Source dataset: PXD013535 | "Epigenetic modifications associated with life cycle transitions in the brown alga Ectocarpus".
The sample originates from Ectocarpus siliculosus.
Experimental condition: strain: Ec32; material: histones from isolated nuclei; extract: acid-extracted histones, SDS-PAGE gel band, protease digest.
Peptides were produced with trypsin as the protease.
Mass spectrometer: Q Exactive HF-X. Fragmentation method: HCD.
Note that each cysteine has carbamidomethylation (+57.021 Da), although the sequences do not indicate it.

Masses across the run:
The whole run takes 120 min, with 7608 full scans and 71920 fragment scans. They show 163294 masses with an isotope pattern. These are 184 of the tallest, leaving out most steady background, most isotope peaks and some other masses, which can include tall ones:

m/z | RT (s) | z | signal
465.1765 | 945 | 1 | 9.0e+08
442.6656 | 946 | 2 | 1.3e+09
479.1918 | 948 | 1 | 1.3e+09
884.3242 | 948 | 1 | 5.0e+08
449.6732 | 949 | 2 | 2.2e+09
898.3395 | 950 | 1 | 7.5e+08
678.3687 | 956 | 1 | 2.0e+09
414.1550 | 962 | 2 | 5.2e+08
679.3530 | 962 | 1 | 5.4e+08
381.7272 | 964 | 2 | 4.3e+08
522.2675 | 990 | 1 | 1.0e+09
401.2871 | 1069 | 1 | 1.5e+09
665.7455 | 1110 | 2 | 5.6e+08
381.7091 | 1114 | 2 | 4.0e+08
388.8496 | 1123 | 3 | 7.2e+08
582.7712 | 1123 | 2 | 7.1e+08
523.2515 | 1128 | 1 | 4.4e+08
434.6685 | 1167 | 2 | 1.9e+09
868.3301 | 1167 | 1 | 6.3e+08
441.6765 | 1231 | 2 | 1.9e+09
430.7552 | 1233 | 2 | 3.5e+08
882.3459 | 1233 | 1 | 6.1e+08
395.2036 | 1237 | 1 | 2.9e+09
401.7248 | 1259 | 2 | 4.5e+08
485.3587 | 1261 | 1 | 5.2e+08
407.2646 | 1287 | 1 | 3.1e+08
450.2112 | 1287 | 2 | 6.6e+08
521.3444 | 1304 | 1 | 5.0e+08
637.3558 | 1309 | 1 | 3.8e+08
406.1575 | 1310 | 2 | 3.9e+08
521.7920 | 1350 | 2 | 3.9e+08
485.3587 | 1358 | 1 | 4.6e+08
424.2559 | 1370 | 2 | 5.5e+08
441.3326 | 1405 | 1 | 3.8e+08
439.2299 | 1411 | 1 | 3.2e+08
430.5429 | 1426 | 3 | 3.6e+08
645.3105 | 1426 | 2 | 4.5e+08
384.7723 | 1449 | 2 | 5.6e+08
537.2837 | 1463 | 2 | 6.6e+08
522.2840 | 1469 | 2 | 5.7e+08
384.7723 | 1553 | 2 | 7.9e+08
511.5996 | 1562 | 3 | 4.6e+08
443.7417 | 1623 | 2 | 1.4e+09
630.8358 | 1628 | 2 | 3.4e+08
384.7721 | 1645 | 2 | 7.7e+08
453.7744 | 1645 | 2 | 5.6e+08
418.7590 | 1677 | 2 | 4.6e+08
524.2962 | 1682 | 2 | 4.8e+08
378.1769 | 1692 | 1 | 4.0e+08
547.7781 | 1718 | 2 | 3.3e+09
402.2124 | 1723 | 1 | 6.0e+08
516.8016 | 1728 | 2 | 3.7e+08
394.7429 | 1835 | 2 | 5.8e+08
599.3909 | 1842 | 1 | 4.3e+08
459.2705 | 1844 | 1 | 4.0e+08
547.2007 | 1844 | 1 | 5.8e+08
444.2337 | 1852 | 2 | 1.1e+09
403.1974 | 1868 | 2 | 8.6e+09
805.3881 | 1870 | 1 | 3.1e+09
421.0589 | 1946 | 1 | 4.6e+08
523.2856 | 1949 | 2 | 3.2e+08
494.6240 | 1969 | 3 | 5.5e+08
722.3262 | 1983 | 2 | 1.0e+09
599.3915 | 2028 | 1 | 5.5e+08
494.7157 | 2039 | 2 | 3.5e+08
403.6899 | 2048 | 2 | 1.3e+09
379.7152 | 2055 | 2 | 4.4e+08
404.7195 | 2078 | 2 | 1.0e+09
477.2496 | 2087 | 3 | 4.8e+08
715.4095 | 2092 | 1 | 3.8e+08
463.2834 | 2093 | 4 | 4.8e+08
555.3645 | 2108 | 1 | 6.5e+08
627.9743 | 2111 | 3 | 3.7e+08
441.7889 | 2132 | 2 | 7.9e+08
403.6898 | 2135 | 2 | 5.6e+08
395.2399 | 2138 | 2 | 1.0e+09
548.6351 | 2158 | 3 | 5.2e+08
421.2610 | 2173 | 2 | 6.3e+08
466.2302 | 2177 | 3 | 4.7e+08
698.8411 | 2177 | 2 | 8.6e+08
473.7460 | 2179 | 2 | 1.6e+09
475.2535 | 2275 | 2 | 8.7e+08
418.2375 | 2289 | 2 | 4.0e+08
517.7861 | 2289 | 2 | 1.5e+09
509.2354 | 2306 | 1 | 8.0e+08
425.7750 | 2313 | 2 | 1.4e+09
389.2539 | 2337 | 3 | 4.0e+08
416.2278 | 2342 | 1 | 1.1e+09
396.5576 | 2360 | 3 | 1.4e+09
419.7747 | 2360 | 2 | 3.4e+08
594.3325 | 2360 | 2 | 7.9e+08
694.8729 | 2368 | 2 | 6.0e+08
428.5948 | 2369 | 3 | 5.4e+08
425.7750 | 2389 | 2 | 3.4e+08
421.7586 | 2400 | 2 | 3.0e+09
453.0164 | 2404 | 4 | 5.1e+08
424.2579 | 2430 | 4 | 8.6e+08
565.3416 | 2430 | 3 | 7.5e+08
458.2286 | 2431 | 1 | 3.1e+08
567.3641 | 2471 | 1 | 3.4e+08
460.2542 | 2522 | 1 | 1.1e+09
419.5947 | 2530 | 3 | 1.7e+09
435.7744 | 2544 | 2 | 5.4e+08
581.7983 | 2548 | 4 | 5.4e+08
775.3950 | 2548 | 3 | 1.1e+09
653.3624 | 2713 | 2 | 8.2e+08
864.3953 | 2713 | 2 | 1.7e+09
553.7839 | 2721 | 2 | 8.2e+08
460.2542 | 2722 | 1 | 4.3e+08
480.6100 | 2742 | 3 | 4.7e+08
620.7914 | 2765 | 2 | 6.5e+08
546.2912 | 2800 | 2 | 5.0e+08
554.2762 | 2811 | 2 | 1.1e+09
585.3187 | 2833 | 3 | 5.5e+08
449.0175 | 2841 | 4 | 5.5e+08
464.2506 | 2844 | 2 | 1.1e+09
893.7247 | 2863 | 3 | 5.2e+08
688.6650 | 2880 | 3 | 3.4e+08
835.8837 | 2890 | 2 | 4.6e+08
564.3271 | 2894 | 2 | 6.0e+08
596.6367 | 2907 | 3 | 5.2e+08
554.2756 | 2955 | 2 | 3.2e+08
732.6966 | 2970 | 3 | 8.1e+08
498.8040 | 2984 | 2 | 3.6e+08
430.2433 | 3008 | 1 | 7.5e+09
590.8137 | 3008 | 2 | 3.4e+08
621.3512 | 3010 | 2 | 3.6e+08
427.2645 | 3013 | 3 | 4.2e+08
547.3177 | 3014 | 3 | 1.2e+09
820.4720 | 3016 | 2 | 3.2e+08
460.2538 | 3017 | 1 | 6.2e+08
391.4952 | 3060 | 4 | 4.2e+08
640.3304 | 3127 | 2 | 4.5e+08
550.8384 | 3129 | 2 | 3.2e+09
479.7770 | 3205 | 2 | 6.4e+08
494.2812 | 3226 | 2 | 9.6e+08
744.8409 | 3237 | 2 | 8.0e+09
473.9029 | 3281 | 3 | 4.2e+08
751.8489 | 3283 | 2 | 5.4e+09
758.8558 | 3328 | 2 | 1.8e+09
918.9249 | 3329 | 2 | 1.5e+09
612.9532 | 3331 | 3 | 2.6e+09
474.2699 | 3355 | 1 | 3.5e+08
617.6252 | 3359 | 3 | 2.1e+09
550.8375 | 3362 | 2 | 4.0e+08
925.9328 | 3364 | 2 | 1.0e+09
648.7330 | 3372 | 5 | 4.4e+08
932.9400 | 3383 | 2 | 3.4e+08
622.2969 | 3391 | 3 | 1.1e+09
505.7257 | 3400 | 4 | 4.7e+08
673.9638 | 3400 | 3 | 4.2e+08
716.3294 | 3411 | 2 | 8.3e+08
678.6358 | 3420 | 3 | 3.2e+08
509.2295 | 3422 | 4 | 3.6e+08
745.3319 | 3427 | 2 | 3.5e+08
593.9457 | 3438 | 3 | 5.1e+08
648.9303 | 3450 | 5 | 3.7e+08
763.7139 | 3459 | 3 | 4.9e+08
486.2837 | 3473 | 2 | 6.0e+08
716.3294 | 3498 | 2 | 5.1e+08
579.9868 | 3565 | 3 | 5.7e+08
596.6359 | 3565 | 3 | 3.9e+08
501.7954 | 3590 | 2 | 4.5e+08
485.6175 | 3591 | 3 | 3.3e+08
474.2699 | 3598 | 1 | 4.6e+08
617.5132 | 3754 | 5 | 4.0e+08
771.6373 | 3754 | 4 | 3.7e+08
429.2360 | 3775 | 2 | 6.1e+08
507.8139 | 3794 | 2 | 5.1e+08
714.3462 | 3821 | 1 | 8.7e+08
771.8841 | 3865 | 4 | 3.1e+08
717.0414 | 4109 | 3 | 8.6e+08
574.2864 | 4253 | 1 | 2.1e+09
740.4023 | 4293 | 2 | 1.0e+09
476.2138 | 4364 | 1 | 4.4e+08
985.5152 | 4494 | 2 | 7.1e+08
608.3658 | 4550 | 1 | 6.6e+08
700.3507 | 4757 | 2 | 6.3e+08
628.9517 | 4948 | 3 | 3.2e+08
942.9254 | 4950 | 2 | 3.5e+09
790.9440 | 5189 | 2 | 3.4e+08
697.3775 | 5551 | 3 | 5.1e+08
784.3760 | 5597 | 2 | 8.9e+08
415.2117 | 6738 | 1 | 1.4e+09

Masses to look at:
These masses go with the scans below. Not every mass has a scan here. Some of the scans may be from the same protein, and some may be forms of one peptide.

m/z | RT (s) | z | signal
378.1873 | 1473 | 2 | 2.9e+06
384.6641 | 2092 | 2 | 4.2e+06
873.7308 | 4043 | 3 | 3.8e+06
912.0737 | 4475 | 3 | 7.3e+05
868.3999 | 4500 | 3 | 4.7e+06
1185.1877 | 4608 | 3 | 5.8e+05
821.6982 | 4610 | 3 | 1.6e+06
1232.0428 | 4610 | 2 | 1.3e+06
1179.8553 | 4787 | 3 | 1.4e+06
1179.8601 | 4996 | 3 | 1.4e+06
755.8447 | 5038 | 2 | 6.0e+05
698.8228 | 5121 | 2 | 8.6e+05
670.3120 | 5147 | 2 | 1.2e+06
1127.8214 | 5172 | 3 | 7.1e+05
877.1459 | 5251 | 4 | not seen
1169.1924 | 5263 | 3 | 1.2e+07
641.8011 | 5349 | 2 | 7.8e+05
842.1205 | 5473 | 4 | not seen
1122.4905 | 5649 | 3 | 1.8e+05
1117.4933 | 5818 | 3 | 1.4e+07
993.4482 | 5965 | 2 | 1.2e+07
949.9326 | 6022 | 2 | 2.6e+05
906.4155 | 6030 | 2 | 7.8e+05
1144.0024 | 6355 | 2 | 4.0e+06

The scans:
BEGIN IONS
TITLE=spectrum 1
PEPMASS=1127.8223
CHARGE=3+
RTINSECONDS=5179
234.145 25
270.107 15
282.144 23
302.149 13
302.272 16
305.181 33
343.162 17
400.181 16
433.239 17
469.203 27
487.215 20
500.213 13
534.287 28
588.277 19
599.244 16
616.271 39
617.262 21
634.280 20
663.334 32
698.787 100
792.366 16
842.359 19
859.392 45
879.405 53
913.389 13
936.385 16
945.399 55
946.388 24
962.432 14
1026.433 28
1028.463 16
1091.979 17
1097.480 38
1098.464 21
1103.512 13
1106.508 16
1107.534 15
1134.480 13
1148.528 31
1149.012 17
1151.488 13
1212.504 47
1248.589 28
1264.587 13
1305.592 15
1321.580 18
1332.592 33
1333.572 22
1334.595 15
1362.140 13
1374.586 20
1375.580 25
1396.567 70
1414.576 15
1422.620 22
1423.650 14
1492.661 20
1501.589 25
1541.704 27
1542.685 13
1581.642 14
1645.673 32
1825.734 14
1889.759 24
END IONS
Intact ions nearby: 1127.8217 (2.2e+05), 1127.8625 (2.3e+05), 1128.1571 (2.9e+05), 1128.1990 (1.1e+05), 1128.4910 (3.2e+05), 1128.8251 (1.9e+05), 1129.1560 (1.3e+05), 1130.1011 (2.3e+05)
Peptide matches:
1. NVEGSFPGDFTLGGNPFGSSW(ox)DAM(ox)SEETQASK, probability 0.90
Fragment matches: 234.145 y2 | 270.107 internal-PGD | 302.149 internal-FPG | 305.181 y3 | 343.162 b3 | 400.181 b4 | 433.239 y4 | 469.203 b5-H2O | 487.215 b5 | 534.287 y5 | 616.271 b6-H2O | 617.262 b6-NH3 | 634.280 b6 | 663.334 y6 | 698.787 y12-H2O(2+) | 792.366 y7 | 879.405 y8 | 913.389 y17-CH4SO(2+) | 936.385 y17-H2O(2+) | 945.399 y17(2+) | 1026.433 y9 | 1097.480 y10 | 1134.480 b11-NH3 | 1151.488 b11 | 1212.504 y11 | 1264.587 b12 | 1321.580 b13 | 1374.586 y26(2+) | 1396.567 y12-H2O | 1414.576 y12 | 1492.661 b15 | 1501.589 y13 | 1645.673 y15 | 1889.759 y17

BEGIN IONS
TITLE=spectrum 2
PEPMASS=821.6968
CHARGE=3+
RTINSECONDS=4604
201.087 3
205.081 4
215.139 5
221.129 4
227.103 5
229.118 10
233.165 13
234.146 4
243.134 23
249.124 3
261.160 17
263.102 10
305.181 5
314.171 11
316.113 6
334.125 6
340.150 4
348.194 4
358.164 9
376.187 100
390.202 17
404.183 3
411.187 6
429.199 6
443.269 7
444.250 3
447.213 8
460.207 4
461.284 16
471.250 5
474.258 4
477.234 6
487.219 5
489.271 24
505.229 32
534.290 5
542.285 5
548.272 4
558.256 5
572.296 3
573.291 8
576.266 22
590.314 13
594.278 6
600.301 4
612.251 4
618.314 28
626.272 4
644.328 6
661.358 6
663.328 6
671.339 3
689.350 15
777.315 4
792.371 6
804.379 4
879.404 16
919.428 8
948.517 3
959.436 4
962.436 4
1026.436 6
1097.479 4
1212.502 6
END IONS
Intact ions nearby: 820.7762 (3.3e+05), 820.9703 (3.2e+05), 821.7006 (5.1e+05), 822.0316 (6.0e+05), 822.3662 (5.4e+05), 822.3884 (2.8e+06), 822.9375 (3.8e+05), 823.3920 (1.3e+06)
Against scan 1, the neutral mass is about 918.38 Da lighter. The peaks in common include that scan's y3, y5, y6, y7, y8, y9, y10 and y11.
Peptide matches:
1. FTLGGNPFGSSWDAM(ox)SEETQASK, probability 0.90
Fragment matches: 221.129 a2 | 234.146 y2 | 249.124 b2 | 305.181 y3 | 534.290 y5 | 663.328 y6 | 792.371 y7 | 879.404 y8 | 962.436 y9-CH4SO | 1026.436 y9 | 1097.479 y10 | 1212.502 y11

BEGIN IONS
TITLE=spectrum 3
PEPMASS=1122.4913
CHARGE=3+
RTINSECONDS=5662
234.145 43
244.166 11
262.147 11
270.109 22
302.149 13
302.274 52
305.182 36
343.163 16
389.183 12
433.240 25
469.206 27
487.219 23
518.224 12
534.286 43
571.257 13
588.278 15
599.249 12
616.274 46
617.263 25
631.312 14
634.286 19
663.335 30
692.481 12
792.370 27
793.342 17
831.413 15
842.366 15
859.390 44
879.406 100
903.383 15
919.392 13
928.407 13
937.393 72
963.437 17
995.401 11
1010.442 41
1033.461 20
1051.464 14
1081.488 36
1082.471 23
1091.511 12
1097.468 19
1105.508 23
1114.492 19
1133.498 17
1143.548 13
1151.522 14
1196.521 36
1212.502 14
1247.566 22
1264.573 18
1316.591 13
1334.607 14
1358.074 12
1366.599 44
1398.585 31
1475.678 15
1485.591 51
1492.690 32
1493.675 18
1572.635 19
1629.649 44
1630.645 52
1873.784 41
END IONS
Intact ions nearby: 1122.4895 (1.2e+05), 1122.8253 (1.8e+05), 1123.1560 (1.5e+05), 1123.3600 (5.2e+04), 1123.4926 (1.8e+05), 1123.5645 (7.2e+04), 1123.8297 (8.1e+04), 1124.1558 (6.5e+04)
Against scan 1, this peptide measures about 15.99 Da lighter. The peaks in common include scan 1's y3, y4, y5, y6, y7, y8, y10 and y11. Moved by the same mass, divided by the ion's charge: scan 1's y12 to 1398.585, y13 to 1485.591, y15 to 1629.649, y17 to 1873.784, y17(2+) to 937.393.
Peptide matches:
1. NVEGSFPGDFTLGGNPFGSSWDAM(ox)SEETQASK, probability 0.85
2. NVEGSFPGDFTLGGNPFGSSW(ox)DAMSEETQASK, probability 0.10
Localization is not certain.
Fragment matches for the first candidate: 234.145 y2 | 270.109 internal-PGD | 302.149 internal-FPG | 305.182 y3 | 343.163 b3 | 389.183 internal-GSFP | 433.240 y4 | 469.206 b5-H2O | 487.219 b5 | 518.224 internal-PGDFT | 534.286 y5 | 616.274 b6-H2O | 617.263 b6-NH3 | 631.312 internal-PGDFTL | 634.286 b6 | 663.335 y6 | 792.370 y7 | 879.406 y8 | 903.383 b9 | 928.407 y17-H2O(2+) | 937.393 y17(2+) | 1097.468 y10 | 1133.498 b11-H2O | 1151.522 b11 | 1212.502 y11 | 1247.566 b12-NH3 | 1264.573 b12 | 1358.074 y26-NH3(2+) | 1366.599 y26(2+) | 1398.585 y12 | 1485.591 y13 | 1492.690 b15 | 1572.635 y14 | 1629.649 y15 | 1630.645 y15 M+1 | 1873.784 y17

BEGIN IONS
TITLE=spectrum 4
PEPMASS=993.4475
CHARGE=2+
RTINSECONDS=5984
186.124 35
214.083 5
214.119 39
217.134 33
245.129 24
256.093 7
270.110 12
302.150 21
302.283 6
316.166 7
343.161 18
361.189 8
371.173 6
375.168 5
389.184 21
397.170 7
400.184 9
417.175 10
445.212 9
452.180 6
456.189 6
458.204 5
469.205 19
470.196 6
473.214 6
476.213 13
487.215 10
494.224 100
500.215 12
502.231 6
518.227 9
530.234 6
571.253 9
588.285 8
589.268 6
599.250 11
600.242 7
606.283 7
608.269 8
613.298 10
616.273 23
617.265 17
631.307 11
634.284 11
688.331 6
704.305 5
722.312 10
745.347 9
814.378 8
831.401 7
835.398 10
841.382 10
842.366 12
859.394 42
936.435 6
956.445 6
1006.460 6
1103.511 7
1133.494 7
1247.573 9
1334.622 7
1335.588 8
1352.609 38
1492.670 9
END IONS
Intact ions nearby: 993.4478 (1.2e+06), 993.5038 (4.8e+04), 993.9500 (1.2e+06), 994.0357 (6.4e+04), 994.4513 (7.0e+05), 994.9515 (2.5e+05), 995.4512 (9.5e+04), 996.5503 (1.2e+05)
Relative to scan 3, this peptide measures about 1379.57 Da lighter. Shared peaks include scan 3's b3, b5, b6 and b15. Shifted by that mass: scan 3's y17 to 494.224 (y5 here).
Peptide matches:
1. NVEGSFPGDFTLGGNPFGSS, probability 0.99
Fragment matches: 186.124 a2 | 214.119 b2 | 217.134 internal-FP-CO | 245.129 internal-FP | 270.110 internal-PGD | 302.150 internal-FPG | 343.161 b3 | 389.184 internal-GSFP | 397.170 y4 | 400.184 b4 | 417.175 internal-FPGD | 469.205 b5-H2O | 476.213 y5-H2O | 487.215 b5 | 494.224 y5 | 518.227 internal-PGDFT | 608.269 y6 | 616.273 b6-H2O | 631.307 internal-PGDFTL | 634.284 b6 | 704.305 y8-H2O | 722.312 y8 | 835.398 y9 | 936.435 y10 | 1133.494 b11-H2O | 1335.588 y14-NH3 | 1352.609 y14 | 1492.670 b15

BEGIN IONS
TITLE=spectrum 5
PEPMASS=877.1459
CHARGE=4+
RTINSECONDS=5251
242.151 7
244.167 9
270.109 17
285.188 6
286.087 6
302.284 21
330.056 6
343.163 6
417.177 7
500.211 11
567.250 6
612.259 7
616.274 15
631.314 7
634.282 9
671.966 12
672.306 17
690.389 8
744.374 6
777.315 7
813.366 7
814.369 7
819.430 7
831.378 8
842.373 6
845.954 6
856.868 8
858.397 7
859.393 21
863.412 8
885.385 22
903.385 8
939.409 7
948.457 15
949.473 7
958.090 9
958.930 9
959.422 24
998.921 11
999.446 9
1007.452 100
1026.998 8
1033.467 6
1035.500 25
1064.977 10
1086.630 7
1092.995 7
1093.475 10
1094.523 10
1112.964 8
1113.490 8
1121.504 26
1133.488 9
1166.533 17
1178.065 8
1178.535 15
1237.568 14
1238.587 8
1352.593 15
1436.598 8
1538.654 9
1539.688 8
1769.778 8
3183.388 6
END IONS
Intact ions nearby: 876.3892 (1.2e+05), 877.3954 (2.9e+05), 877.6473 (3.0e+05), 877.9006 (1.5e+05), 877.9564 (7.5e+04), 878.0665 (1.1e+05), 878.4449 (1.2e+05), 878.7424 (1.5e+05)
Compared with scan 1, the neutral mass is about 124.11 Da heavier. Recurring here: that scan's b3 and b6. Moved by the same mass, divided by the ion's charge: that scan's y15 to 1769.778 (y16 here), y17(2+) to 1007.452 (y18(2+) here).
Peptide matches:
1. NVEGSFPGDFTLGGNPFGSSWDAMSEETQASKR, probability 0.99
Fragment matches: 270.109 internal-PGD | 343.163 b3 | 417.177 internal-FPGD | 616.274 b6-H2O | 634.282 b6 | 671.966 y18(3+) | 672.306 y18(3+) M+1 | 690.389 y6 | 813.366 y14(2+) | 819.430 y7 | 856.868 y15(2+) | 885.385 y16(2+) | 903.385 b9 | 948.457 y8 | 958.090 y27(3+) | 958.930 y17(2+) | 998.921 y18-NH3(2+) | 1007.452 y18(2+) | 1035.500 y9 | 1092.995 y20(2+) | 1112.964 y21-NH3(2+) | 1121.504 y21(2+) | 1133.488 b11-H2O | 1166.533 y10 | 1237.568 y11 | 1352.593 y12 | 1769.778 y16

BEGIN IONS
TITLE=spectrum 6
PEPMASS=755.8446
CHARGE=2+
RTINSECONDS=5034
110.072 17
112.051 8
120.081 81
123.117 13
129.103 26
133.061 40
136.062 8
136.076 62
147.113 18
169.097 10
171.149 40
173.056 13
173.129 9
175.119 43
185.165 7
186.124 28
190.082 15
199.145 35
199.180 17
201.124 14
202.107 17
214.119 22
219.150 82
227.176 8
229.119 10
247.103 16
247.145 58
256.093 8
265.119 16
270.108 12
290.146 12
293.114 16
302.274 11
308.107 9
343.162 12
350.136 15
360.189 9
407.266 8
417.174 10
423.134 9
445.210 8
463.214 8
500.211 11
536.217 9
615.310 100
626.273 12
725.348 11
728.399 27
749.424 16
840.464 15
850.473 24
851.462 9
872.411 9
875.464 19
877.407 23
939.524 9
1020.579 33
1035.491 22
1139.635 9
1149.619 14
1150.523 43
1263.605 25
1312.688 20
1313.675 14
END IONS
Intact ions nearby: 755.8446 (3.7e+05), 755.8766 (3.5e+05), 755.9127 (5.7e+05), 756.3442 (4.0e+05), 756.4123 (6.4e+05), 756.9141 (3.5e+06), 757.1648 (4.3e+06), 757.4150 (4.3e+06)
Compared with scan 4, the neutral mass is about 475.21 Da lighter. The peaks in common include that scan's b2 and b3. Shifted by that mass: scan 4's y6 to 133.061 (y1 here), y8 to 247.103 (y3 here), y9 to 360.189 (y4 here), y14 to 877.407 (y9 here).
Peptide matches:
1. NVEGSFPGDFTLGGN, probability 0.99
Fragment matches: 120.081 imm F | 133.061 y1 | 173.056 y2-NH3 | 186.124 a2 | 190.082 y2 | 214.119 b2 | 247.103 y3 | 270.108 internal-PGD | 343.162 b3 | 360.189 y4 | 417.174 internal-FPGD | 877.407 y9 | 1150.523 y12-H2O

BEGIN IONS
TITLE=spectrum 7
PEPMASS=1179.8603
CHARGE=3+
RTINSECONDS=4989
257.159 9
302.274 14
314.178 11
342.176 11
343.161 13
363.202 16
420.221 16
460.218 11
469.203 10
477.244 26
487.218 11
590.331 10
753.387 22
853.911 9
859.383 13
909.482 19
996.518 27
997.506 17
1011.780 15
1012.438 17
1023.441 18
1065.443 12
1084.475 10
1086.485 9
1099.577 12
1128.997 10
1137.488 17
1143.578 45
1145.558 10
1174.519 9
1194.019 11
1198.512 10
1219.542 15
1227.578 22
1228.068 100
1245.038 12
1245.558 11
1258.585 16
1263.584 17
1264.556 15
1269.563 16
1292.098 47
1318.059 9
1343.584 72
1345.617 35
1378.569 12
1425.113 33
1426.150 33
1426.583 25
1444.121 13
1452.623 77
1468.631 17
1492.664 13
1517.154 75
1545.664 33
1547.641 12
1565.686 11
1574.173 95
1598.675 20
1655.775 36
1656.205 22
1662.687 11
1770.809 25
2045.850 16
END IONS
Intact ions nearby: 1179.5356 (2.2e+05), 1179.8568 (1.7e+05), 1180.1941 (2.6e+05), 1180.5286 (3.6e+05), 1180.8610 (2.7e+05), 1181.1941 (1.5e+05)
Peptide matches:
1. NVEGSFPGDFTLGGNPFGSSWDAM(diox)SEETQASKR, probability 0.35
2. something else, probability 0.65
Fragment matches: 342.176 internal-LGGN | 343.161 b3 | 469.203 b5-H2O | 487.218 b5 | 1023.441 y18(2+) | 1128.997 y21-NH3(2+) | 1137.488 y21(2+) | 1194.019 y22(2+) | 1198.512 y10 | 1264.556 b12 | 1269.563 y11 | 1318.059 y24(2+) | 1444.121 y27-NH3(2+) | 1452.623 y27(2+) | 1492.664 b15 | 1517.154 y28-H2O(2+) | 1662.687 y31(2+) | 2045.850 y18

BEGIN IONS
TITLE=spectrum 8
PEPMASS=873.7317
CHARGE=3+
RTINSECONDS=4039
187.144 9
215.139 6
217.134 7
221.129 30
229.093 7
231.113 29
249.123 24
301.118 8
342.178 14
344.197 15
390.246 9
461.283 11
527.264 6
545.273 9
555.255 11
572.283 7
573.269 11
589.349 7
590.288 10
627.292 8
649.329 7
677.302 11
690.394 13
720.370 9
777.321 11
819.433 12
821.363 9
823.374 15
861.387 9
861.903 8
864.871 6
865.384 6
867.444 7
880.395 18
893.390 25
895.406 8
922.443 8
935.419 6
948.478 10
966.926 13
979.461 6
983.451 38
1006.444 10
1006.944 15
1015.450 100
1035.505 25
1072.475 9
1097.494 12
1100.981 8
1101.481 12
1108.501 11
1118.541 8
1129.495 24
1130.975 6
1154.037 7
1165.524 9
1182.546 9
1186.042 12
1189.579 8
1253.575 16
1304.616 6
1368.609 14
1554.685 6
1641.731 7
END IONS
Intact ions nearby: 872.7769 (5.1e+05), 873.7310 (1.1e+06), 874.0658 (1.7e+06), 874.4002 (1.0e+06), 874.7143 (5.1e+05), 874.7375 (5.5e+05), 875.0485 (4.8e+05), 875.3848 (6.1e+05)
Against scan 2, the neutral mass is about 156.10 Da heavier. Recurring here: that scan's b2. Moved by the same mass: scan 2's y2 to 390.246 (y3 here), y3 to 461.283 (y4 here), y5 to 690.394 (y6 here), y6 to 819.433 (y7 here), y7 to 948.478 (y8 here).
Peptide matches:
1. FTLGGNPFGSSWDAM(ox)SEETQASKR, probability 0.99
Fragment matches: 187.144 internal-TL-CO | 215.139 internal-TL | 221.129 a2 | 229.093 internal-GGN | 231.113 b2-H2O | 249.123 b2 | 342.178 internal-LGGN | 344.197 b3-H2O | 390.246 y3 | 461.283 y4 | 572.283 b6-H2O | 573.269 b6-NH3 | 589.349 y5 | 590.288 b6 | 627.292 y11(2+) | 690.394 y6 | 819.433 y7 | 821.363 y14(2+) | 861.387 y16-CH4SO(2+) | 864.871 y15(2+) | 893.390 y16(2+) | 948.478 y8 | 966.926 y17(2+) | 983.451 y18-CH4SO(2+) | 1006.444 y18-H2O(2+) | 1006.944 y18-NH3(2+) | 1015.450 y18(2+) | 1035.505 y9 | 1072.475 y19(2+) | 1097.494 y21-CH4SO(2+) | 1100.981 y20(2+) | 1101.481 y20(2+) M+1 | 1118.541 y10-CH4SO | 1129.495 y21(2+) | 1154.037 y22-CH4SO(2+) | 1165.524 y10-NH3 | 1182.546 y10 | 1186.042 y22(2+) | 1189.579 y11-CH4SO | 1253.575 y11 | 1304.616 y12-CH4SO | 1368.609 y12 | 1554.685 y13 | 1641.731 y14

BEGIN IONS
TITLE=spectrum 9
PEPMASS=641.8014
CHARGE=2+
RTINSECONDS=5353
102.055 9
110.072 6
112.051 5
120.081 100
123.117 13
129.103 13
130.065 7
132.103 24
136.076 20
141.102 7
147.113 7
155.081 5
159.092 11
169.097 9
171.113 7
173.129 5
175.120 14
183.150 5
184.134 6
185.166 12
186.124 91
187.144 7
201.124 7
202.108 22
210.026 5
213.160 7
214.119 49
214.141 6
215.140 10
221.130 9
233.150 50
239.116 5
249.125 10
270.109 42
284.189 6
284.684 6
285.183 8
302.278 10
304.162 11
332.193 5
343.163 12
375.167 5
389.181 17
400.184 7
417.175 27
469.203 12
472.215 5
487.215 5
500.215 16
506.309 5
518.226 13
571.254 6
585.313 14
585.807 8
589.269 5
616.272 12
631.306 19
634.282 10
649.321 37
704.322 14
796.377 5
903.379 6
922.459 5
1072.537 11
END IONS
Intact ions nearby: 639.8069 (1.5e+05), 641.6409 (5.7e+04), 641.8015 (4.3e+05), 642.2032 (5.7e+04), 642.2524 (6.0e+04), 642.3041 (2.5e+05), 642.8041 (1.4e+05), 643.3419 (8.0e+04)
Relative to scan 6, the neutral mass is about 228.09 Da lighter. The peaks in common include scan 6's b2 and b3. Moved by the same mass: scan 6's y4 to 132.103 (y1 here), y9 to 649.321 (y6 here).
Peptide matches:
1. NVEGSFPGDFTL, probability 0.99
Fragment matches: 102.055 imm E | 120.081 imm F | 132.103 y1 | 155.081 internal-PG | 186.124 a2 | 214.119 b2 | 215.140 y2-H2O | 221.130 internal-FT-CO | 233.150 y2 | 249.125 internal-FT | 270.109 internal-PGD | 343.163 b3 | 389.181 internal-GSFP | 400.184 b4 | 417.175 internal-FPGD | 469.203 b5-H2O | 487.215 b5 | 518.226 internal-PGDFT | 616.272 b6-H2O | 631.306 y6-H2O | 634.282 b6 | 649.321 y6 | 903.379 b9

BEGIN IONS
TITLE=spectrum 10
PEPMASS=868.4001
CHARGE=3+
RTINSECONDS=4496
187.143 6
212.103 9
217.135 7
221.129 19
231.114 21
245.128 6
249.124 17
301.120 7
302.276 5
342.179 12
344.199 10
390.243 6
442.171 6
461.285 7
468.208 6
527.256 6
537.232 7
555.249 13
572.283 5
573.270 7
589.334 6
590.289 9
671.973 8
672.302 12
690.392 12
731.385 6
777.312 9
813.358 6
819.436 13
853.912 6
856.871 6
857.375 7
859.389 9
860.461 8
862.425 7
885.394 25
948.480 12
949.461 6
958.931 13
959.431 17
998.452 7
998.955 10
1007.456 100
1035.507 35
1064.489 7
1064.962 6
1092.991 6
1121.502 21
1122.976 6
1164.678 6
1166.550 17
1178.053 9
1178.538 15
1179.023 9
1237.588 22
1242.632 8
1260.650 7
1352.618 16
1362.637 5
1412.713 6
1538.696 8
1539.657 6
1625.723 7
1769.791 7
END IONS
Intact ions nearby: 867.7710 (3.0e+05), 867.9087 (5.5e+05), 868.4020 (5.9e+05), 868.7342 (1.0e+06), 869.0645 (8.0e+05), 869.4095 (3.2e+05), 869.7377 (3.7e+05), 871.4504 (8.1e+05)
Compared with scan 8, this peptide measures about 15.99 Da lighter. Recurring here: that scan's b6, y3, y4, y5, y6, y7, y8 and y9. Moved by the same mass: scan 8's y10 to 1166.550, y11 to 1237.588, y12 to 1352.618, y13 to 1538.696, y14 to 1625.723.
Peptide matches:
1. FTLGGNPFGSSWDAMSEETQASKR, probability 0.99
Fragment matches: 212.103 internal-NP | 217.135 internal-PF-CO | 221.129 a2 | 231.114 b2-H2O | 245.128 internal-PF | 249.124 b2 | 342.179 internal-LGGN | 344.199 b3-H2O | 390.243 y3 | 461.285 y4 | 572.283 b6-H2O | 573.270 b6-NH3 | 589.334 y5 | 590.289 b6 | 690.392 y6 | 813.358 y14(2+) | 819.436 y7 | 856.871 y15(2+) | 857.375 y15(2+) M+1 | 885.394 y16(2+) | 948.480 y8 | 958.931 y17(2+) | 959.431 y17(2+) M+1 | 998.452 y18-H2O(2+) | 998.955 y18-NH3(2+) | 1007.456 y18(2+) | 1035.507 y9 | 1064.489 y19(2+) | 1092.991 y20(2+) | 1121.502 y21(2+) | 1166.550 y10 | 1178.053 y22(2+) | 1237.588 y11 | 1352.618 y12 | 1538.696 y13 | 1625.723 y14 | 1769.791 y16

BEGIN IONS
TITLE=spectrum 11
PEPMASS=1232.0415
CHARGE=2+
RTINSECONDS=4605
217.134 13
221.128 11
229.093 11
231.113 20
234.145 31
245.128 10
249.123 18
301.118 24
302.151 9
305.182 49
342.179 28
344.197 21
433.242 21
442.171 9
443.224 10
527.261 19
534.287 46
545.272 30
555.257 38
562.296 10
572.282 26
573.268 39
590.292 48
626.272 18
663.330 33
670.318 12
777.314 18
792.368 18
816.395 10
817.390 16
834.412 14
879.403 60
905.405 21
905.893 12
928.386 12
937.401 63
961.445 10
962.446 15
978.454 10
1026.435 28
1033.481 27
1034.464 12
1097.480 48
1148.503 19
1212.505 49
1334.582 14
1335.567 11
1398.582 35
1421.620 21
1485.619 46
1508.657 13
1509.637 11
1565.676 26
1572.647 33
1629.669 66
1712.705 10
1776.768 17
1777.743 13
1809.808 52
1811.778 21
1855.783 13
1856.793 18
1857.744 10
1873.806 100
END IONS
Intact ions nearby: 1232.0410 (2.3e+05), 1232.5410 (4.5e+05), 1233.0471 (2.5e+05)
The same neutral mass as scan 2, in a different charge state and at about the same time. Shared peaks include scan 2's y3, y5, y6, y7, y8, y9, y10 and y11.
Peptide matches:
1. FTLGGNPFGSSWDAM(ox)SEETQASK, probability 0.99
Fragment matches: 217.134 internal-PF-CO | 221.128 a2 | 229.093 internal-GGN | 231.113 b2-H2O | 234.145 y2 | 245.128 internal-PF | 249.123 b2 | 302.151 internal-PFG | 305.182 y3 | 342.179 internal-LGGN | 344.197 b3-H2O | 433.242 y4 | 534.287 y5 | 562.296 a6 | 572.282 b6-H2O | 573.268 b6-NH3 | 590.292 b6 | 663.330 y6 | 670.318 b7-NH3 | 792.368 y7 | 816.395 b8-H2O | 817.390 b8-NH3 | 834.412 b8 | 879.403 y8 | 905.405 y17-CH4SO(2+) | 928.386 y17-H2O(2+) | 937.401 y17(2+) | 961.445 b10-NH3 | 962.446 y9-CH4SO | 978.454 b10 | 1026.435 y9 | 1033.481 y10-CH4SO | 1097.480 y10 | 1148.503 y11-CH4SO | 1212.505 y11 | 1334.582 y12-CH4SO | 1398.582 y12 | 1421.620 y13-CH4SO | 1485.619 y13 | 1508.657 y14-CH4SO | 1565.676 y15-CH4SO | 1572.647 y14 | 1629.669 y15 | 1855.783 y17-H2O | 1856.793 y17-H2O M+1 | 1873.806 y17

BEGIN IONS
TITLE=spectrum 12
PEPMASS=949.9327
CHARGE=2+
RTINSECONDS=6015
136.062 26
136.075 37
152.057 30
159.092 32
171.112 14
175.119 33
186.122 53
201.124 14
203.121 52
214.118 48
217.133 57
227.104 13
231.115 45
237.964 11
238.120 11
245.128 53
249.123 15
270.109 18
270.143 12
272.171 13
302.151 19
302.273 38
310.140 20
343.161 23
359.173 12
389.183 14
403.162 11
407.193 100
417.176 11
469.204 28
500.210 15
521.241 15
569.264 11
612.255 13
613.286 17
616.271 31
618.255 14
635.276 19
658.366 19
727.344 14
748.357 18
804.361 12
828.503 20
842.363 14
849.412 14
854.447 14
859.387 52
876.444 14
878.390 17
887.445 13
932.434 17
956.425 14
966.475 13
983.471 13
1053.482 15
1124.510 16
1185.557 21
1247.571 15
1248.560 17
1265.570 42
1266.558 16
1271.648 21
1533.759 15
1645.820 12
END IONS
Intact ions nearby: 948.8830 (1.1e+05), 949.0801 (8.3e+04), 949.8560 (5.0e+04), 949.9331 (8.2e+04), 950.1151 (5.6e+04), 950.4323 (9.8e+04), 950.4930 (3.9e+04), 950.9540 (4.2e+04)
Compared with scan 4, this peptide measures about 87.03 Da lighter. The peaks in common include that scan's b2 and b3. Shifted by that mass: that scan's y4 to 310.140 (y3 here), y5 to 407.193 (y4 here), y6 to 521.241 (y5 here), y8 to 635.276 (y7 here), y9 to 748.357 (y8 here).
Peptide matches:
1. NVEGSFPGDFTLGGNPFGS, probability 0.99
Fragment matches: 186.122 a2 | 214.118 b2 | 270.109 internal-PGD | 302.151 internal-FPG | 310.140 y3 | 343.161 b3 | 359.173 internal-NPF | 389.183 y4-H2O | 407.193 y4 | 417.176 internal-FPGD | 469.204 b5-H2O | 521.241 y5 | 616.271 b6-H2O | 618.255 y7-NH3 | 635.276 y7 | 748.357 y8 | 849.412 y9 | 1247.571 b12-NH3 | 1248.560 y13-NH3 | 1265.570 y13

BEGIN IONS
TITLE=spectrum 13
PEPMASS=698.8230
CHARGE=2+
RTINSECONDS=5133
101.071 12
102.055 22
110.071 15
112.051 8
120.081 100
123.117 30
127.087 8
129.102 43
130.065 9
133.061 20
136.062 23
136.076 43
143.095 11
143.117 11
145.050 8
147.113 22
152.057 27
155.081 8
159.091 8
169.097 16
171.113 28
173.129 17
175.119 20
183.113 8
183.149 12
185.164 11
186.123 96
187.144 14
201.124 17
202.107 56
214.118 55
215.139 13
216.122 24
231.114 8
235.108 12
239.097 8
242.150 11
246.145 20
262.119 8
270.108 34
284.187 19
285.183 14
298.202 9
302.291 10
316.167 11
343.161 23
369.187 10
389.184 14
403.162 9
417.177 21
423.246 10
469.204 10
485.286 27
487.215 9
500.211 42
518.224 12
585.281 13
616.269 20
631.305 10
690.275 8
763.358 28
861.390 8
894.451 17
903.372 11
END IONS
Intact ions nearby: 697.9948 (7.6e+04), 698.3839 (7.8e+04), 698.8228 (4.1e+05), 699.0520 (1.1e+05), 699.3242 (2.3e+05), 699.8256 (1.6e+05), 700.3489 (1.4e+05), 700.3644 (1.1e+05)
Against scan 6, the neutral mass is about 114.04 Da lighter. Recurring here: that scan's b2 and b3. Shifted by that mass: that scan's y3 to 133.061 (y2 here), y4 to 246.145 (y3 here), y9 to 763.358 (y8 here).
Peptide matches:
1. NVEGSFPGDFTLGG, probability 0.99
Fragment matches: 102.055 imm E | 120.081 imm F | 133.061 y2 | 186.123 a2 | 214.118 b2 | 246.145 y3 | 270.108 internal-PGD | 343.161 b3 | 389.184 internal-GSFP | 417.177 internal-FPGD | 469.204 b5-H2O | 487.215 b5 | 518.224 internal-PGDFT | 616.269 b6-H2O | 631.305 internal-PGDFTL | 763.358 y8

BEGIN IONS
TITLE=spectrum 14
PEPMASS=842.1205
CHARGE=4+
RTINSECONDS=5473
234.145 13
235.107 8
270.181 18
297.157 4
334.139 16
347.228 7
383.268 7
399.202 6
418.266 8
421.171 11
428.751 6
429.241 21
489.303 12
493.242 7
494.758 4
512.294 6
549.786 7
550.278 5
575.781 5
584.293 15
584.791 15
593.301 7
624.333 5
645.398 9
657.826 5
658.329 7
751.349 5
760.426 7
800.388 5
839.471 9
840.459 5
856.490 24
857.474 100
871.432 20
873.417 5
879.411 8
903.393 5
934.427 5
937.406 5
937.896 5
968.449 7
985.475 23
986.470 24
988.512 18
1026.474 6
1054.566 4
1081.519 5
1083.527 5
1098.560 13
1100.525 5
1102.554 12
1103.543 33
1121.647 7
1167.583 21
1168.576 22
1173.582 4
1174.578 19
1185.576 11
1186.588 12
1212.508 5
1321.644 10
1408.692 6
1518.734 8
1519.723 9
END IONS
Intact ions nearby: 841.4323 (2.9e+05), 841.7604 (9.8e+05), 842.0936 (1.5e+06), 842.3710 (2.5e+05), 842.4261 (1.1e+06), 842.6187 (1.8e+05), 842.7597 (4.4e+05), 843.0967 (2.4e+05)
Same neutral mass as scan 3, in a different charge state, but 3 min earlier. The peaks in common include scan 3's b9, y2, y8, y11 and y17(2+).
Peptide matches:
1. NVEGSFPGDFTLGGNPFGSSWDAM(ox)SEETQASK, probability 0.60
2. something else, probability 0.40
Fragment matches: 234.145 y2 | 879.411 y8 | 903.393 b9 | 937.406 y17(2+) | 1212.508 y11

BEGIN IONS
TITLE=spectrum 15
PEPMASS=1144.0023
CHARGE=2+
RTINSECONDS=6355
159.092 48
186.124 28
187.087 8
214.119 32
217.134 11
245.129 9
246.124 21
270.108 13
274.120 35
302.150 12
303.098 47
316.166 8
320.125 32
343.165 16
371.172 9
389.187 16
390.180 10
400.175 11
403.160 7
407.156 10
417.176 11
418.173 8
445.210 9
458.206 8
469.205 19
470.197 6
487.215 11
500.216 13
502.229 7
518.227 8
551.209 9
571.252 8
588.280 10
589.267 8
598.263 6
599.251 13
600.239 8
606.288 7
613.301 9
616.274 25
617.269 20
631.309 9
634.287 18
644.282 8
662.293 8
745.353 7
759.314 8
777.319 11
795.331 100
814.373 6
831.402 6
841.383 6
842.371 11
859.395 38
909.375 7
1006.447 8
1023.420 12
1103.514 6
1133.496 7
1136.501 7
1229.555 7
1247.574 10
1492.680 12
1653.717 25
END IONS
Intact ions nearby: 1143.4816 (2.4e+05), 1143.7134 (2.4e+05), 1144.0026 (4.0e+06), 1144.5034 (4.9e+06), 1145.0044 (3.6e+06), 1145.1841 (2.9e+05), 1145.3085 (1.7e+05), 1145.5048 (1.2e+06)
Relative to scan 4, this peptide measures about 301.11 Da heavier. The peaks in common include scan 4's b2, b3, b5, b6 and b15. Shifted by that mass: that scan's y5 to 795.331 (y7 here), y6 to 909.375 (y8 here), y8 to 1023.420 (y10 here), y9 to 1136.501 (y11 here), y14 to 1653.717 (y16 here).
Peptide matches:
1. NVEGSFPGDFTLGGNPFGSSWD, probability 0.99
Fragment matches: 159.092 imm W | 186.124 a2 | 214.119 b2 | 217.134 internal-FP-CO | 245.129 internal-FP | 246.124 internal-SW-CO | 270.108 internal-PGD | 274.120 internal-SW | 302.150 internal-FPG | 320.125 y2 | 343.165 b3 | 407.156 y3 | 417.176 internal-FPGD | 418.173 internal-GSSW | 469.205 b5-H2O | 487.215 b5 | 518.227 internal-PGDFT | 551.209 y5 | 606.288 a6 | 616.274 b6-H2O | 631.309 internal-PGDFTL | 634.287 b6 | 662.293 internal-PFGSSW | 777.319 y7-H2O | 795.331 y7 | 909.375 y8 | 1023.420 y10 | 1133.496 b11-H2O | 1136.501 y11 | 1492.680 b15 | 1653.717 y16

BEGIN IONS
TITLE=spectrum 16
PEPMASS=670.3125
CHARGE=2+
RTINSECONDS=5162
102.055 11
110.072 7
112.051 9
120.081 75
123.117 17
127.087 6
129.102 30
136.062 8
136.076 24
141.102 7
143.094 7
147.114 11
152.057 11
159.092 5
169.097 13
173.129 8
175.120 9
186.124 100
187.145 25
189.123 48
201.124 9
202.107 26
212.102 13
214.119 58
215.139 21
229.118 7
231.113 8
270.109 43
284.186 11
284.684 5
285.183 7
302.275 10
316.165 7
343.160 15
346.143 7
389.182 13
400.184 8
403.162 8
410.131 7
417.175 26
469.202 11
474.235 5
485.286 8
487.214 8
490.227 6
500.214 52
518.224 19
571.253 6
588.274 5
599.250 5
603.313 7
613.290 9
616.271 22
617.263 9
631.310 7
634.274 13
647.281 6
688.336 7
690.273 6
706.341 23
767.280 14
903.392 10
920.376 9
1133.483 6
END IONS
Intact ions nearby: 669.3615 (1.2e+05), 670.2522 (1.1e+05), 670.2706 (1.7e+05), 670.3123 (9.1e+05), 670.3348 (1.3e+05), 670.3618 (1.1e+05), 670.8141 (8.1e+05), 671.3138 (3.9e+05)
Relative to scan 13, this peptide measures about 57.02 Da lighter. Recurring here: that scan's b2, b3 and b5. Moved by the same mass: scan 13's y3 to 189.123 (y2 here), y8 to 706.341 (y7 here).
Peptide matches:
1. NVEGSFPGDFTLG, probability 0.99
Fragment matches: 102.055 imm E | 120.081 imm F | 186.124 a2 | 187.145 internal-TL-CO | 189.123 y2 | 201.124 internal-VE-CO | 214.119 b2 | 215.139 internal-TL | 229.118 internal-VE | 270.109 internal-PGD | 343.160 b3 | 389.182 internal-GSFP | 400.184 b4 | 417.175 internal-FPGD | 469.202 b5-H2O | 487.214 b5 | 518.224 internal-PGDFT | 616.271 b6-H2O | 617.263 b6-NH3 | 631.310 internal-PGDFTL | 634.274 b6 | 688.336 y7-H2O | 706.341 y7 | 903.392 b9 | 1133.483 b11-H2O

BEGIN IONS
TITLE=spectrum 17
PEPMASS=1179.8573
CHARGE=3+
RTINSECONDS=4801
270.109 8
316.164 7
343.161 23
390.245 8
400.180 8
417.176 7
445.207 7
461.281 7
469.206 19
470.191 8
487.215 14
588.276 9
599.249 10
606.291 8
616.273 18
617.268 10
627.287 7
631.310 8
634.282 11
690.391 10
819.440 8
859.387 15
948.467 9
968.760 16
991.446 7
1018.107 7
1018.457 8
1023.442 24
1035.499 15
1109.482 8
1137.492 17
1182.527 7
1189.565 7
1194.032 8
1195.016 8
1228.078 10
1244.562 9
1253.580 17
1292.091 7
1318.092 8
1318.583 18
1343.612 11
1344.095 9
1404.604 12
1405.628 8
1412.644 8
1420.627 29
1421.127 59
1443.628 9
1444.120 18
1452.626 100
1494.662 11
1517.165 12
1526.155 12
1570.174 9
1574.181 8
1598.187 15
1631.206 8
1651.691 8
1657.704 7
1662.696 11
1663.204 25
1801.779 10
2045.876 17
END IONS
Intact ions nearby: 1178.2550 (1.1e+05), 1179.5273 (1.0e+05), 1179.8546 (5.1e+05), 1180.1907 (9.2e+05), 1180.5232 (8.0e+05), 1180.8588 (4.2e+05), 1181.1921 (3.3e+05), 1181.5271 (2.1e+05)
Relative to scan 5, the neutral mass is about 32.00 Da heavier. The peaks in common include that scan's b3, b6, y6, y7, y8 and y9. Moved by the same mass, divided by the ion's charge: that scan's y16 to 1801.779, y18(2+) to 1023.442, y21(2+) to 1137.492.
Peptide matches:
1. NVEGSFPGDFTLGGNPFGSSW(ox)DAM(ox)SEETQASKR, probability 0.70
2. something else, probability 0.30
Fragment matches: 270.109 internal-PGD | 343.161 b3 | 390.245 y3 | 400.180 b4 | 417.176 internal-FPGD | 461.281 y4 | 469.206 b5-H2O | 470.191 b5-NH3 | 487.215 b5 | 616.273 b6-H2O | 617.268 b6-NH3 | 627.287 y11(2+) | 631.310 internal-PGDFTL | 634.282 b6 | 690.391 y6 | 819.440 y7 | 948.467 y8 | 991.446 y18-CH4SO(2+) | 1023.442 y18(2+) | 1035.499 y9 | 1137.492 y21(2+) | 1182.527 y10 | 1194.032 y22(2+) | 1244.562 y23(2+) | 1253.580 y11 | 1318.092 y24(2+) | 1318.583 y24(2+) M+1 | 1420.627 y27-CH4SO(2+) | 1421.127 y27-CH4SO(2+) M+1 | 1443.628 y27-H2O(2+) | 1444.120 y27-NH3(2+) | 1452.626 y27(2+) | 1517.165 y28-H2O(2+) | 1526.155 y28(2+) | 1598.187 y30(2+) | 1657.704 y14 | 1662.696 y31(2+) | 1663.204 y31(2+) M+1 | 1801.779 y16 | 2045.876 y18

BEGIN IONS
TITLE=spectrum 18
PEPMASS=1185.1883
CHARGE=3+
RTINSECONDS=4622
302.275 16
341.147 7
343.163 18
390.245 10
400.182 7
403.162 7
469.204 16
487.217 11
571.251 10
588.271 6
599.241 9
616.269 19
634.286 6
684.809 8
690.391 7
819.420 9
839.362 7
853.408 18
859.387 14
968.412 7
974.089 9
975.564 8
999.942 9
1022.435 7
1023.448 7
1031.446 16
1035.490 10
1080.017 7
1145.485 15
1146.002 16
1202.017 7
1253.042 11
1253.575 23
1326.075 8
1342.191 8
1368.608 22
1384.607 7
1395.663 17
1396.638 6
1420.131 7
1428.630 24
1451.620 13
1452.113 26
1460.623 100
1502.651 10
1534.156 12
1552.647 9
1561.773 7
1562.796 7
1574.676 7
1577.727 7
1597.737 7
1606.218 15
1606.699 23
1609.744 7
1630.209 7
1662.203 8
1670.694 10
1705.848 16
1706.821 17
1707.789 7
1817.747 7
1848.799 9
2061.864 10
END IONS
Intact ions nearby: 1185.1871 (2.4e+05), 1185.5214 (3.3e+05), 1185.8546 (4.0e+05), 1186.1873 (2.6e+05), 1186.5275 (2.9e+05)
Compared with scan 5, this peptide measures about 47.99 Da heavier. The peaks in common include that scan's b3, b6, y6, y7 and y9. Shifted by that mass, divided by the ion's charge: scan 5's y16 to 1817.747, y18(2+) to 1031.446, y21(2+) to 1145.485.
Peptide matches:
1. NVEGSFPGDFTLGGNPFGSSW(diox)DAM(ox)SEETQASKR, probability 0.85
2. something else, probability 0.15
Fragment matches: 343.163 b3 | 390.245 y3 | 400.182 b4 | 469.204 b5-H2O | 487.217 b5 | 616.269 b6-H2O | 634.286 b6 | 684.809 y12(2+) | 690.391 y6 | 819.420 y7 | 1022.435 y18-H2O(2+) | 1031.446 y18(2+) | 1035.490 y9 | 1145.485 y21(2+) | 1202.017 y22(2+) | 1253.575 y11 | 1326.075 y24(2+) | 1368.608 y12 | 1428.630 y27-CH4SO(2+) | 1451.620 y27-H2O(2+) | 1452.113 y27-NH3(2+) | 1460.623 y27(2+) | 1534.156 y28(2+) | 1606.218 y30(2+) | 1662.203 y31-NH3(2+) | 1670.694 y31(2+) | 1817.747 y16 | 2061.864 y18

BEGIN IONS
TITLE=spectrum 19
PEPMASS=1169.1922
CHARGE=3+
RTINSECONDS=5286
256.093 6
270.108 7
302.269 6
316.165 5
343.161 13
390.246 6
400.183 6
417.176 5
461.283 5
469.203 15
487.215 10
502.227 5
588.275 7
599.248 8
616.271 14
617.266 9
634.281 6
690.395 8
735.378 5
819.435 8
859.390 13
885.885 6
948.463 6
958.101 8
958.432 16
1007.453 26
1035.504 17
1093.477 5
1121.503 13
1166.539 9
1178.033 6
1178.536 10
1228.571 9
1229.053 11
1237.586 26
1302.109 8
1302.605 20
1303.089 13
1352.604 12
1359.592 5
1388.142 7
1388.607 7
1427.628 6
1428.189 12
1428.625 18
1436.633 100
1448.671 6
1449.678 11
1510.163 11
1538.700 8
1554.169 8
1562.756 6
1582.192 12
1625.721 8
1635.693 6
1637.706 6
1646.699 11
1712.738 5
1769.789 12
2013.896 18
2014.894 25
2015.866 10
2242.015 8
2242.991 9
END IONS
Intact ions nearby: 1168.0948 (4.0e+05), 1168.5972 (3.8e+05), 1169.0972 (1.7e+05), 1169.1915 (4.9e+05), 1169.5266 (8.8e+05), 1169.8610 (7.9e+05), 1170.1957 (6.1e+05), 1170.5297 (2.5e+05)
The same neutral mass as scan 5, at another charge. Recurring here: that scan's y8, y9, y10, y11, y12, y16, y18(2+) and y21(2+).
Peptide matches:
1. NVEGSFPGDFTLGGNPFGSSWDAMSEETQASKR, probability 0.99
Fragment matches: 270.108 internal-PGD | 343.161 b3 | 390.246 y3 | 400.183 b4 | 417.176 internal-FPGD | 461.283 y4 | 469.203 b5-H2O | 487.215 b5 | 616.271 b6-H2O | 617.266 b6-NH3 | 634.281 b6 | 690.395 y6 | 819.435 y7 | 948.463 y8 | 1007.453 y18(2+) | 1035.504 y9 | 1121.503 y21(2+) | 1166.539 y10 | 1178.033 y22(2+) | 1178.536 y22(2+) M+1 | 1228.571 y23(2+) | 1237.586 y11 | 1302.109 y24(2+) | 1302.605 y24(2+) M+1 | 1352.604 y12 | 1359.592 y25(2+) | 1388.142 y26(2+) | 1427.628 y27-H2O(2+) | 1436.633 y27(2+) | 1510.163 y28(2+) | 1538.700 y13 | 1582.192 y30(2+) | 1625.721 y14 | 1637.706 y31-H2O(2+) | 1646.699 y31(2+) | 1712.738 y15 | 1769.789 y16 | 2013.896 y18 | 2014.894 y18 M+1 | 2242.015 y21

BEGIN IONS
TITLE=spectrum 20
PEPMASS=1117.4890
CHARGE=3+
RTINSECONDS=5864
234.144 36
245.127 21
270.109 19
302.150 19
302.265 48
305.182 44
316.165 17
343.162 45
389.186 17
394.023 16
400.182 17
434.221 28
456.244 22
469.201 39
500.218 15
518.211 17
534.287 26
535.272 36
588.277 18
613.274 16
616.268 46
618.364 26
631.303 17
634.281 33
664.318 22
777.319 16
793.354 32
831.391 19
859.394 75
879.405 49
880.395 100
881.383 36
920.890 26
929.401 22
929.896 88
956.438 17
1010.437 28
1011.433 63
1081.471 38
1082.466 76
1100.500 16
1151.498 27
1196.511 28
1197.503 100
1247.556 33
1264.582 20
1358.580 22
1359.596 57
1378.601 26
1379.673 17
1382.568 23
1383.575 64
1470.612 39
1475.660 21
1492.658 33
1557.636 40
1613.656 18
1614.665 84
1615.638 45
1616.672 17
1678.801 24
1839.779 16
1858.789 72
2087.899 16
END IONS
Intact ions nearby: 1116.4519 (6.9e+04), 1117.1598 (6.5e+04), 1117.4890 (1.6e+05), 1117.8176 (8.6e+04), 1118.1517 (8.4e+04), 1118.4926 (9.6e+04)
Compared with scan 3, this peptide measures about 15.01 Da lighter. Shared peaks include scan 3's b3, b6, b11, b12, b15, y2 and y3. Moved by the same mass: scan 3's y10 to 1082.466, y11 to 1197.503, y12 to 1383.575, y13 to 1470.612, y14 to 1557.636.
Peptide matches:
1. NVEGSFPGDFTLGGNPFGSSWDAMSEETQ(deam)ASK, probability 0.99
Fragment matches: 234.144 y2 | 245.127 internal-FP | 270.109 internal-PGD | 302.150 internal-FPG | 305.182 y3 | 343.162 b3 | 400.182 b4 | 434.221 y4 | 469.201 b5-H2O | 535.272 y5 | 616.268 b6-H2O | 634.281 b6 | 664.318 y6 | 793.354 y7 | 880.395 y8 | 881.383 y16(2+) | 920.890 y17-H2O(2+) | 929.896 y17(2+) | 1011.433 y9 | 1082.466 y10 | 1100.500 y21(2+) | 1151.498 b11 | 1197.503 y11 | 1247.556 b12-NH3 | 1264.582 b12 | 1378.601 b14 | 1383.575 y12 | 1470.612 y13 | 1475.660 b15-NH3 | 1492.658 b15 | 1557.636 y14 | 1614.665 y15 | 1858.789 y17

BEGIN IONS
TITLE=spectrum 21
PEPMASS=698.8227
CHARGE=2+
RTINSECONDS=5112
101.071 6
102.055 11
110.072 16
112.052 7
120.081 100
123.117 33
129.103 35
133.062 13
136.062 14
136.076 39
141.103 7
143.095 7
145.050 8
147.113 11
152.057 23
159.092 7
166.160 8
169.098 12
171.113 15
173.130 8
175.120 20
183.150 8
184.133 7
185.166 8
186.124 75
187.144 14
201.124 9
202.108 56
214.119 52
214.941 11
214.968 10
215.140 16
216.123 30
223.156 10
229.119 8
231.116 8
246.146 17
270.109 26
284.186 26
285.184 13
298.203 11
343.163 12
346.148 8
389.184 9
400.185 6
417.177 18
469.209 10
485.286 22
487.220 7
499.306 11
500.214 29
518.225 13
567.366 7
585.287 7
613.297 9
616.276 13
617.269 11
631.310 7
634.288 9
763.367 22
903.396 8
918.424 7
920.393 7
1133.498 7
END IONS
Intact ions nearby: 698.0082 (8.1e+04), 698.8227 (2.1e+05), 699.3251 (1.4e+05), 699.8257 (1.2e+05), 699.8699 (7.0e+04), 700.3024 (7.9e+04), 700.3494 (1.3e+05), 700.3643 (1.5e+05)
Same precursor as scan 13 and at about the same time. The peaks in common include scan 13's b2, b3, b5, y2, y3 and y8.
Peptide matches:
1. NVEGSFPGDFTLGG, probability 0.99
Fragment matches: 102.055 imm E | 120.081 imm F | 133.062 y2 | 186.124 a2 | 214.119 b2 | 246.146 y3 | 270.109 internal-PGD | 343.163 b3 | 389.184 internal-GSFP | 400.185 b4 | 417.177 internal-FPGD | 469.209 b5-H2O | 487.220 b5 | 518.225 internal-PGDFT | 616.276 b6-H2O | 617.269 b6-NH3 | 631.310 internal-PGDFTL | 634.288 b6 | 763.367 y8 | 903.396 b9 | 1133.498 b11-H2O

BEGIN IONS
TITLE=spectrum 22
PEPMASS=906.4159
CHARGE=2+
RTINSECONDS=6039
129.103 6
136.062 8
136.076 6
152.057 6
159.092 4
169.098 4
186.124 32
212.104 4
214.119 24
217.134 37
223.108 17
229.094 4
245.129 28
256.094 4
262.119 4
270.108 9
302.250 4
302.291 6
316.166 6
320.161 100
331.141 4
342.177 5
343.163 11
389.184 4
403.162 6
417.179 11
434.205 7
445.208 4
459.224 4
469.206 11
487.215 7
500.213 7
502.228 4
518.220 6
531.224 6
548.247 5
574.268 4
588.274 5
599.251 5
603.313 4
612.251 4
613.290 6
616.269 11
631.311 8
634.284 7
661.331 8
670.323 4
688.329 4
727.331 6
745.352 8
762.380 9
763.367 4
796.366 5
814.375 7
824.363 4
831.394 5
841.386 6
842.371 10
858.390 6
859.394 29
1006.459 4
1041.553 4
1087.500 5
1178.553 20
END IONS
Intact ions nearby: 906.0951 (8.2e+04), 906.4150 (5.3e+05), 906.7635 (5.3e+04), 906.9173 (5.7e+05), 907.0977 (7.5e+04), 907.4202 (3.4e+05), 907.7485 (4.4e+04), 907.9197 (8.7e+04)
Compared with scan 12, this peptide measures about 87.03 Da lighter. The peaks in common include that scan's b2 and b3. Moved by the same mass: that scan's y3 to 223.108 (y2 here), y4 to 320.161 (y3 here), y5 to 434.205 (y4 here), y7 to 548.247 (y6 here), y8 to 661.331 (y7 here).
Peptide matches:
1. NVEGSFPGDFTLGGNPFG, probability 0.99
Fragment matches: 186.124 a2 | 212.104 internal-NP | 214.119 b2 | 217.134 internal-FP-CO | 223.108 y2 | 229.094 internal-GGN | 245.129 internal-FP | 270.108 internal-PGD | 320.161 y3 | 342.177 internal-LGGN | 343.163 b3 | 389.184 internal-GSFP | 417.179 y4-NH3 | 434.205 y4 | 459.224 a5 | 469.206 b5-H2O | 487.215 b5 | 531.224 y6-NH3 | 548.247 y6 | 616.269 b6-H2O | 631.311 internal-PGDFTL | 634.284 b6 | 661.331 y7 | 745.352 y8-NH3 | 762.380 y8 | 1006.459 y10-H2O | 1178.553 y12

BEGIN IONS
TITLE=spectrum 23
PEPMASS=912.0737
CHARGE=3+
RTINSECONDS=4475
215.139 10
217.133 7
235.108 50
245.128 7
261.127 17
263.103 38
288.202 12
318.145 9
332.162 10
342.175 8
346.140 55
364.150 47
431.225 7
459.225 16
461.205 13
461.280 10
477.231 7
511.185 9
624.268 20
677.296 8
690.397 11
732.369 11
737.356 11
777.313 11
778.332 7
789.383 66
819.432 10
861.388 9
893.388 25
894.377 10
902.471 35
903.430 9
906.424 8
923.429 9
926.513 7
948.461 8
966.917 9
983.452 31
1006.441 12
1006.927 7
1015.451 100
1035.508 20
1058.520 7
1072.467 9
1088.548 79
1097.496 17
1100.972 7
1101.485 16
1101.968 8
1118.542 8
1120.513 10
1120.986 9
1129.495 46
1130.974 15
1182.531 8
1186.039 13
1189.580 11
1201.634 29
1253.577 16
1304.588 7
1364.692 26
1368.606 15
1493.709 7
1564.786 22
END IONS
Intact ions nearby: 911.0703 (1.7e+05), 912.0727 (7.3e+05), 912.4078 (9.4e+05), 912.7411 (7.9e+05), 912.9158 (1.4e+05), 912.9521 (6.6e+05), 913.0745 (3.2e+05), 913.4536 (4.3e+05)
Relative to scan 8, this peptide measures about 115.03 Da heavier. Shared peaks include scan 8's y12, y16(2+), y17(2+), y18(2+), y19(2+), y20(2+), y21(2+) and y22(2+). Moved by the same mass: that scan's b2 to 364.150 (b3 here).
Peptide matches:
1. DFTLGGNPFGSSWDAM(ox)SEETQASKR, probability 0.99
Fragment matches: 215.139 internal-TL | 217.133 internal-PF-CO | 235.108 a2 | 245.128 internal-PF | 263.103 b2 | 342.175 internal-LGGN | 346.140 b3-H2O | 364.150 b3 | 459.225 b4-H2O | 461.280 y4 | 477.231 b4 | 690.397 y6 | 819.432 y7 | 861.388 y16-CH4SO(2+) | 893.388 y16(2+) | 948.461 y8 | 966.917 y17(2+) | 983.452 y18-CH4SO(2+) | 1006.441 y18-H2O(2+) | 1006.927 y18-NH3(2+) | 1015.451 y18(2+) | 1035.508 y9 | 1072.467 y19(2+) | 1097.496 y21-CH4SO(2+) | 1100.972 y20(2+) | 1118.542 y10-CH4SO | 1120.986 y21-NH3(2+) | 1129.495 y21(2+) | 1182.531 y10 | 1186.039 y22(2+) | 1189.580 y11-CH4SO | 1253.577 y11 | 1368.606 y12

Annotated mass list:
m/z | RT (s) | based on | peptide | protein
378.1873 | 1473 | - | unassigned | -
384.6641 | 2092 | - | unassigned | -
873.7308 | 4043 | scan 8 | FTLGGNPFGSSWDAM(ox)SEETQASKR | LHCP48
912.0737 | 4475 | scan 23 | DFTLGGNPFGSSWDAM(ox)SEETQASKR | LHCP48
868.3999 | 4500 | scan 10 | FTLGGNPFGSSWDAMSEETQASKR | LHCP48
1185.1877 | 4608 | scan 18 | NVEGSFPGDFTLGGNPFGSSW(diox)DAM(ox)SEETQASKR | LHCP48
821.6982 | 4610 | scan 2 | FTLGGNPFGSSWDAM(ox)SEETQASK | LHCP48
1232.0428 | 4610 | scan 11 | FTLGGNPFGSSWDAM(ox)SEETQASK | LHCP48
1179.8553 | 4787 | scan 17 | NVEGSFPGDFTLGGNPFGSSW(ox)DAM(ox)SEETQASKR (uncertain) | LHCP48, if the peptide is right
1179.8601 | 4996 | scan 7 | NVEGSFPGDFTLGGNPFGSSWDAM(diox)SEETQASKR (only a guess) | LHCP48, if the peptide is right
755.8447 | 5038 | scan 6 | NVEGSFPGDFTLGGN | LHCP48
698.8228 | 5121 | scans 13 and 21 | NVEGSFPGDFTLGG | LHCP48
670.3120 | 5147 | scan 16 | NVEGSFPGDFTLG | LHCP48
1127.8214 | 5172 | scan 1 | NVEGSFPGDFTLGGNPFGSSW(ox)DAM(ox)SEETQASK | LHCP48
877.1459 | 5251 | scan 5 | NVEGSFPGDFTLGGNPFGSSWDAMSEETQASKR | LHCP48
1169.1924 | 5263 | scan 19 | NVEGSFPGDFTLGGNPFGSSWDAMSEETQASKR | LHCP48
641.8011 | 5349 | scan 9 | NVEGSFPGDFTL | LHCP48
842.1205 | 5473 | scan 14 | NVEGSFPGDFTLGGNPFGSSWDAM(ox)SEETQASK (uncertain) | LHCP48, if the peptide is right
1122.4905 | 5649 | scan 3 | NVEGSFPGDFTLGGNPFGSSWDAM(ox)SEETQASK (site uncertain) | LHCP48
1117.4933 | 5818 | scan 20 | NVEGSFPGDFTLGGNPFGSSWDAMSEETQ(deam)ASK | LHCP48
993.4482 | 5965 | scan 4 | NVEGSFPGDFTLGGNPFGSS | LHCP48
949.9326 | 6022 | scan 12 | NVEGSFPGDFTLGGNPFGS | LHCP48
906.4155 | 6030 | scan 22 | NVEGSFPGDFTLGGNPFG | LHCP48
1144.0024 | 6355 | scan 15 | NVEGSFPGDFTLGGNPFGSSWD | LHCP48

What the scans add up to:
- Scans 1, 2, 3, 4, 5, 6, 8, 9, 10, 11, 12, 13, 15, 16, 18, 19, 20, 21, 22 and 23: 13 peptides of Light harvesting complex protein (LHCP48, D8LNK6). These scans cover residues 145-177 of its 377 residues. Scans 7, 14 and 17 may belong here too.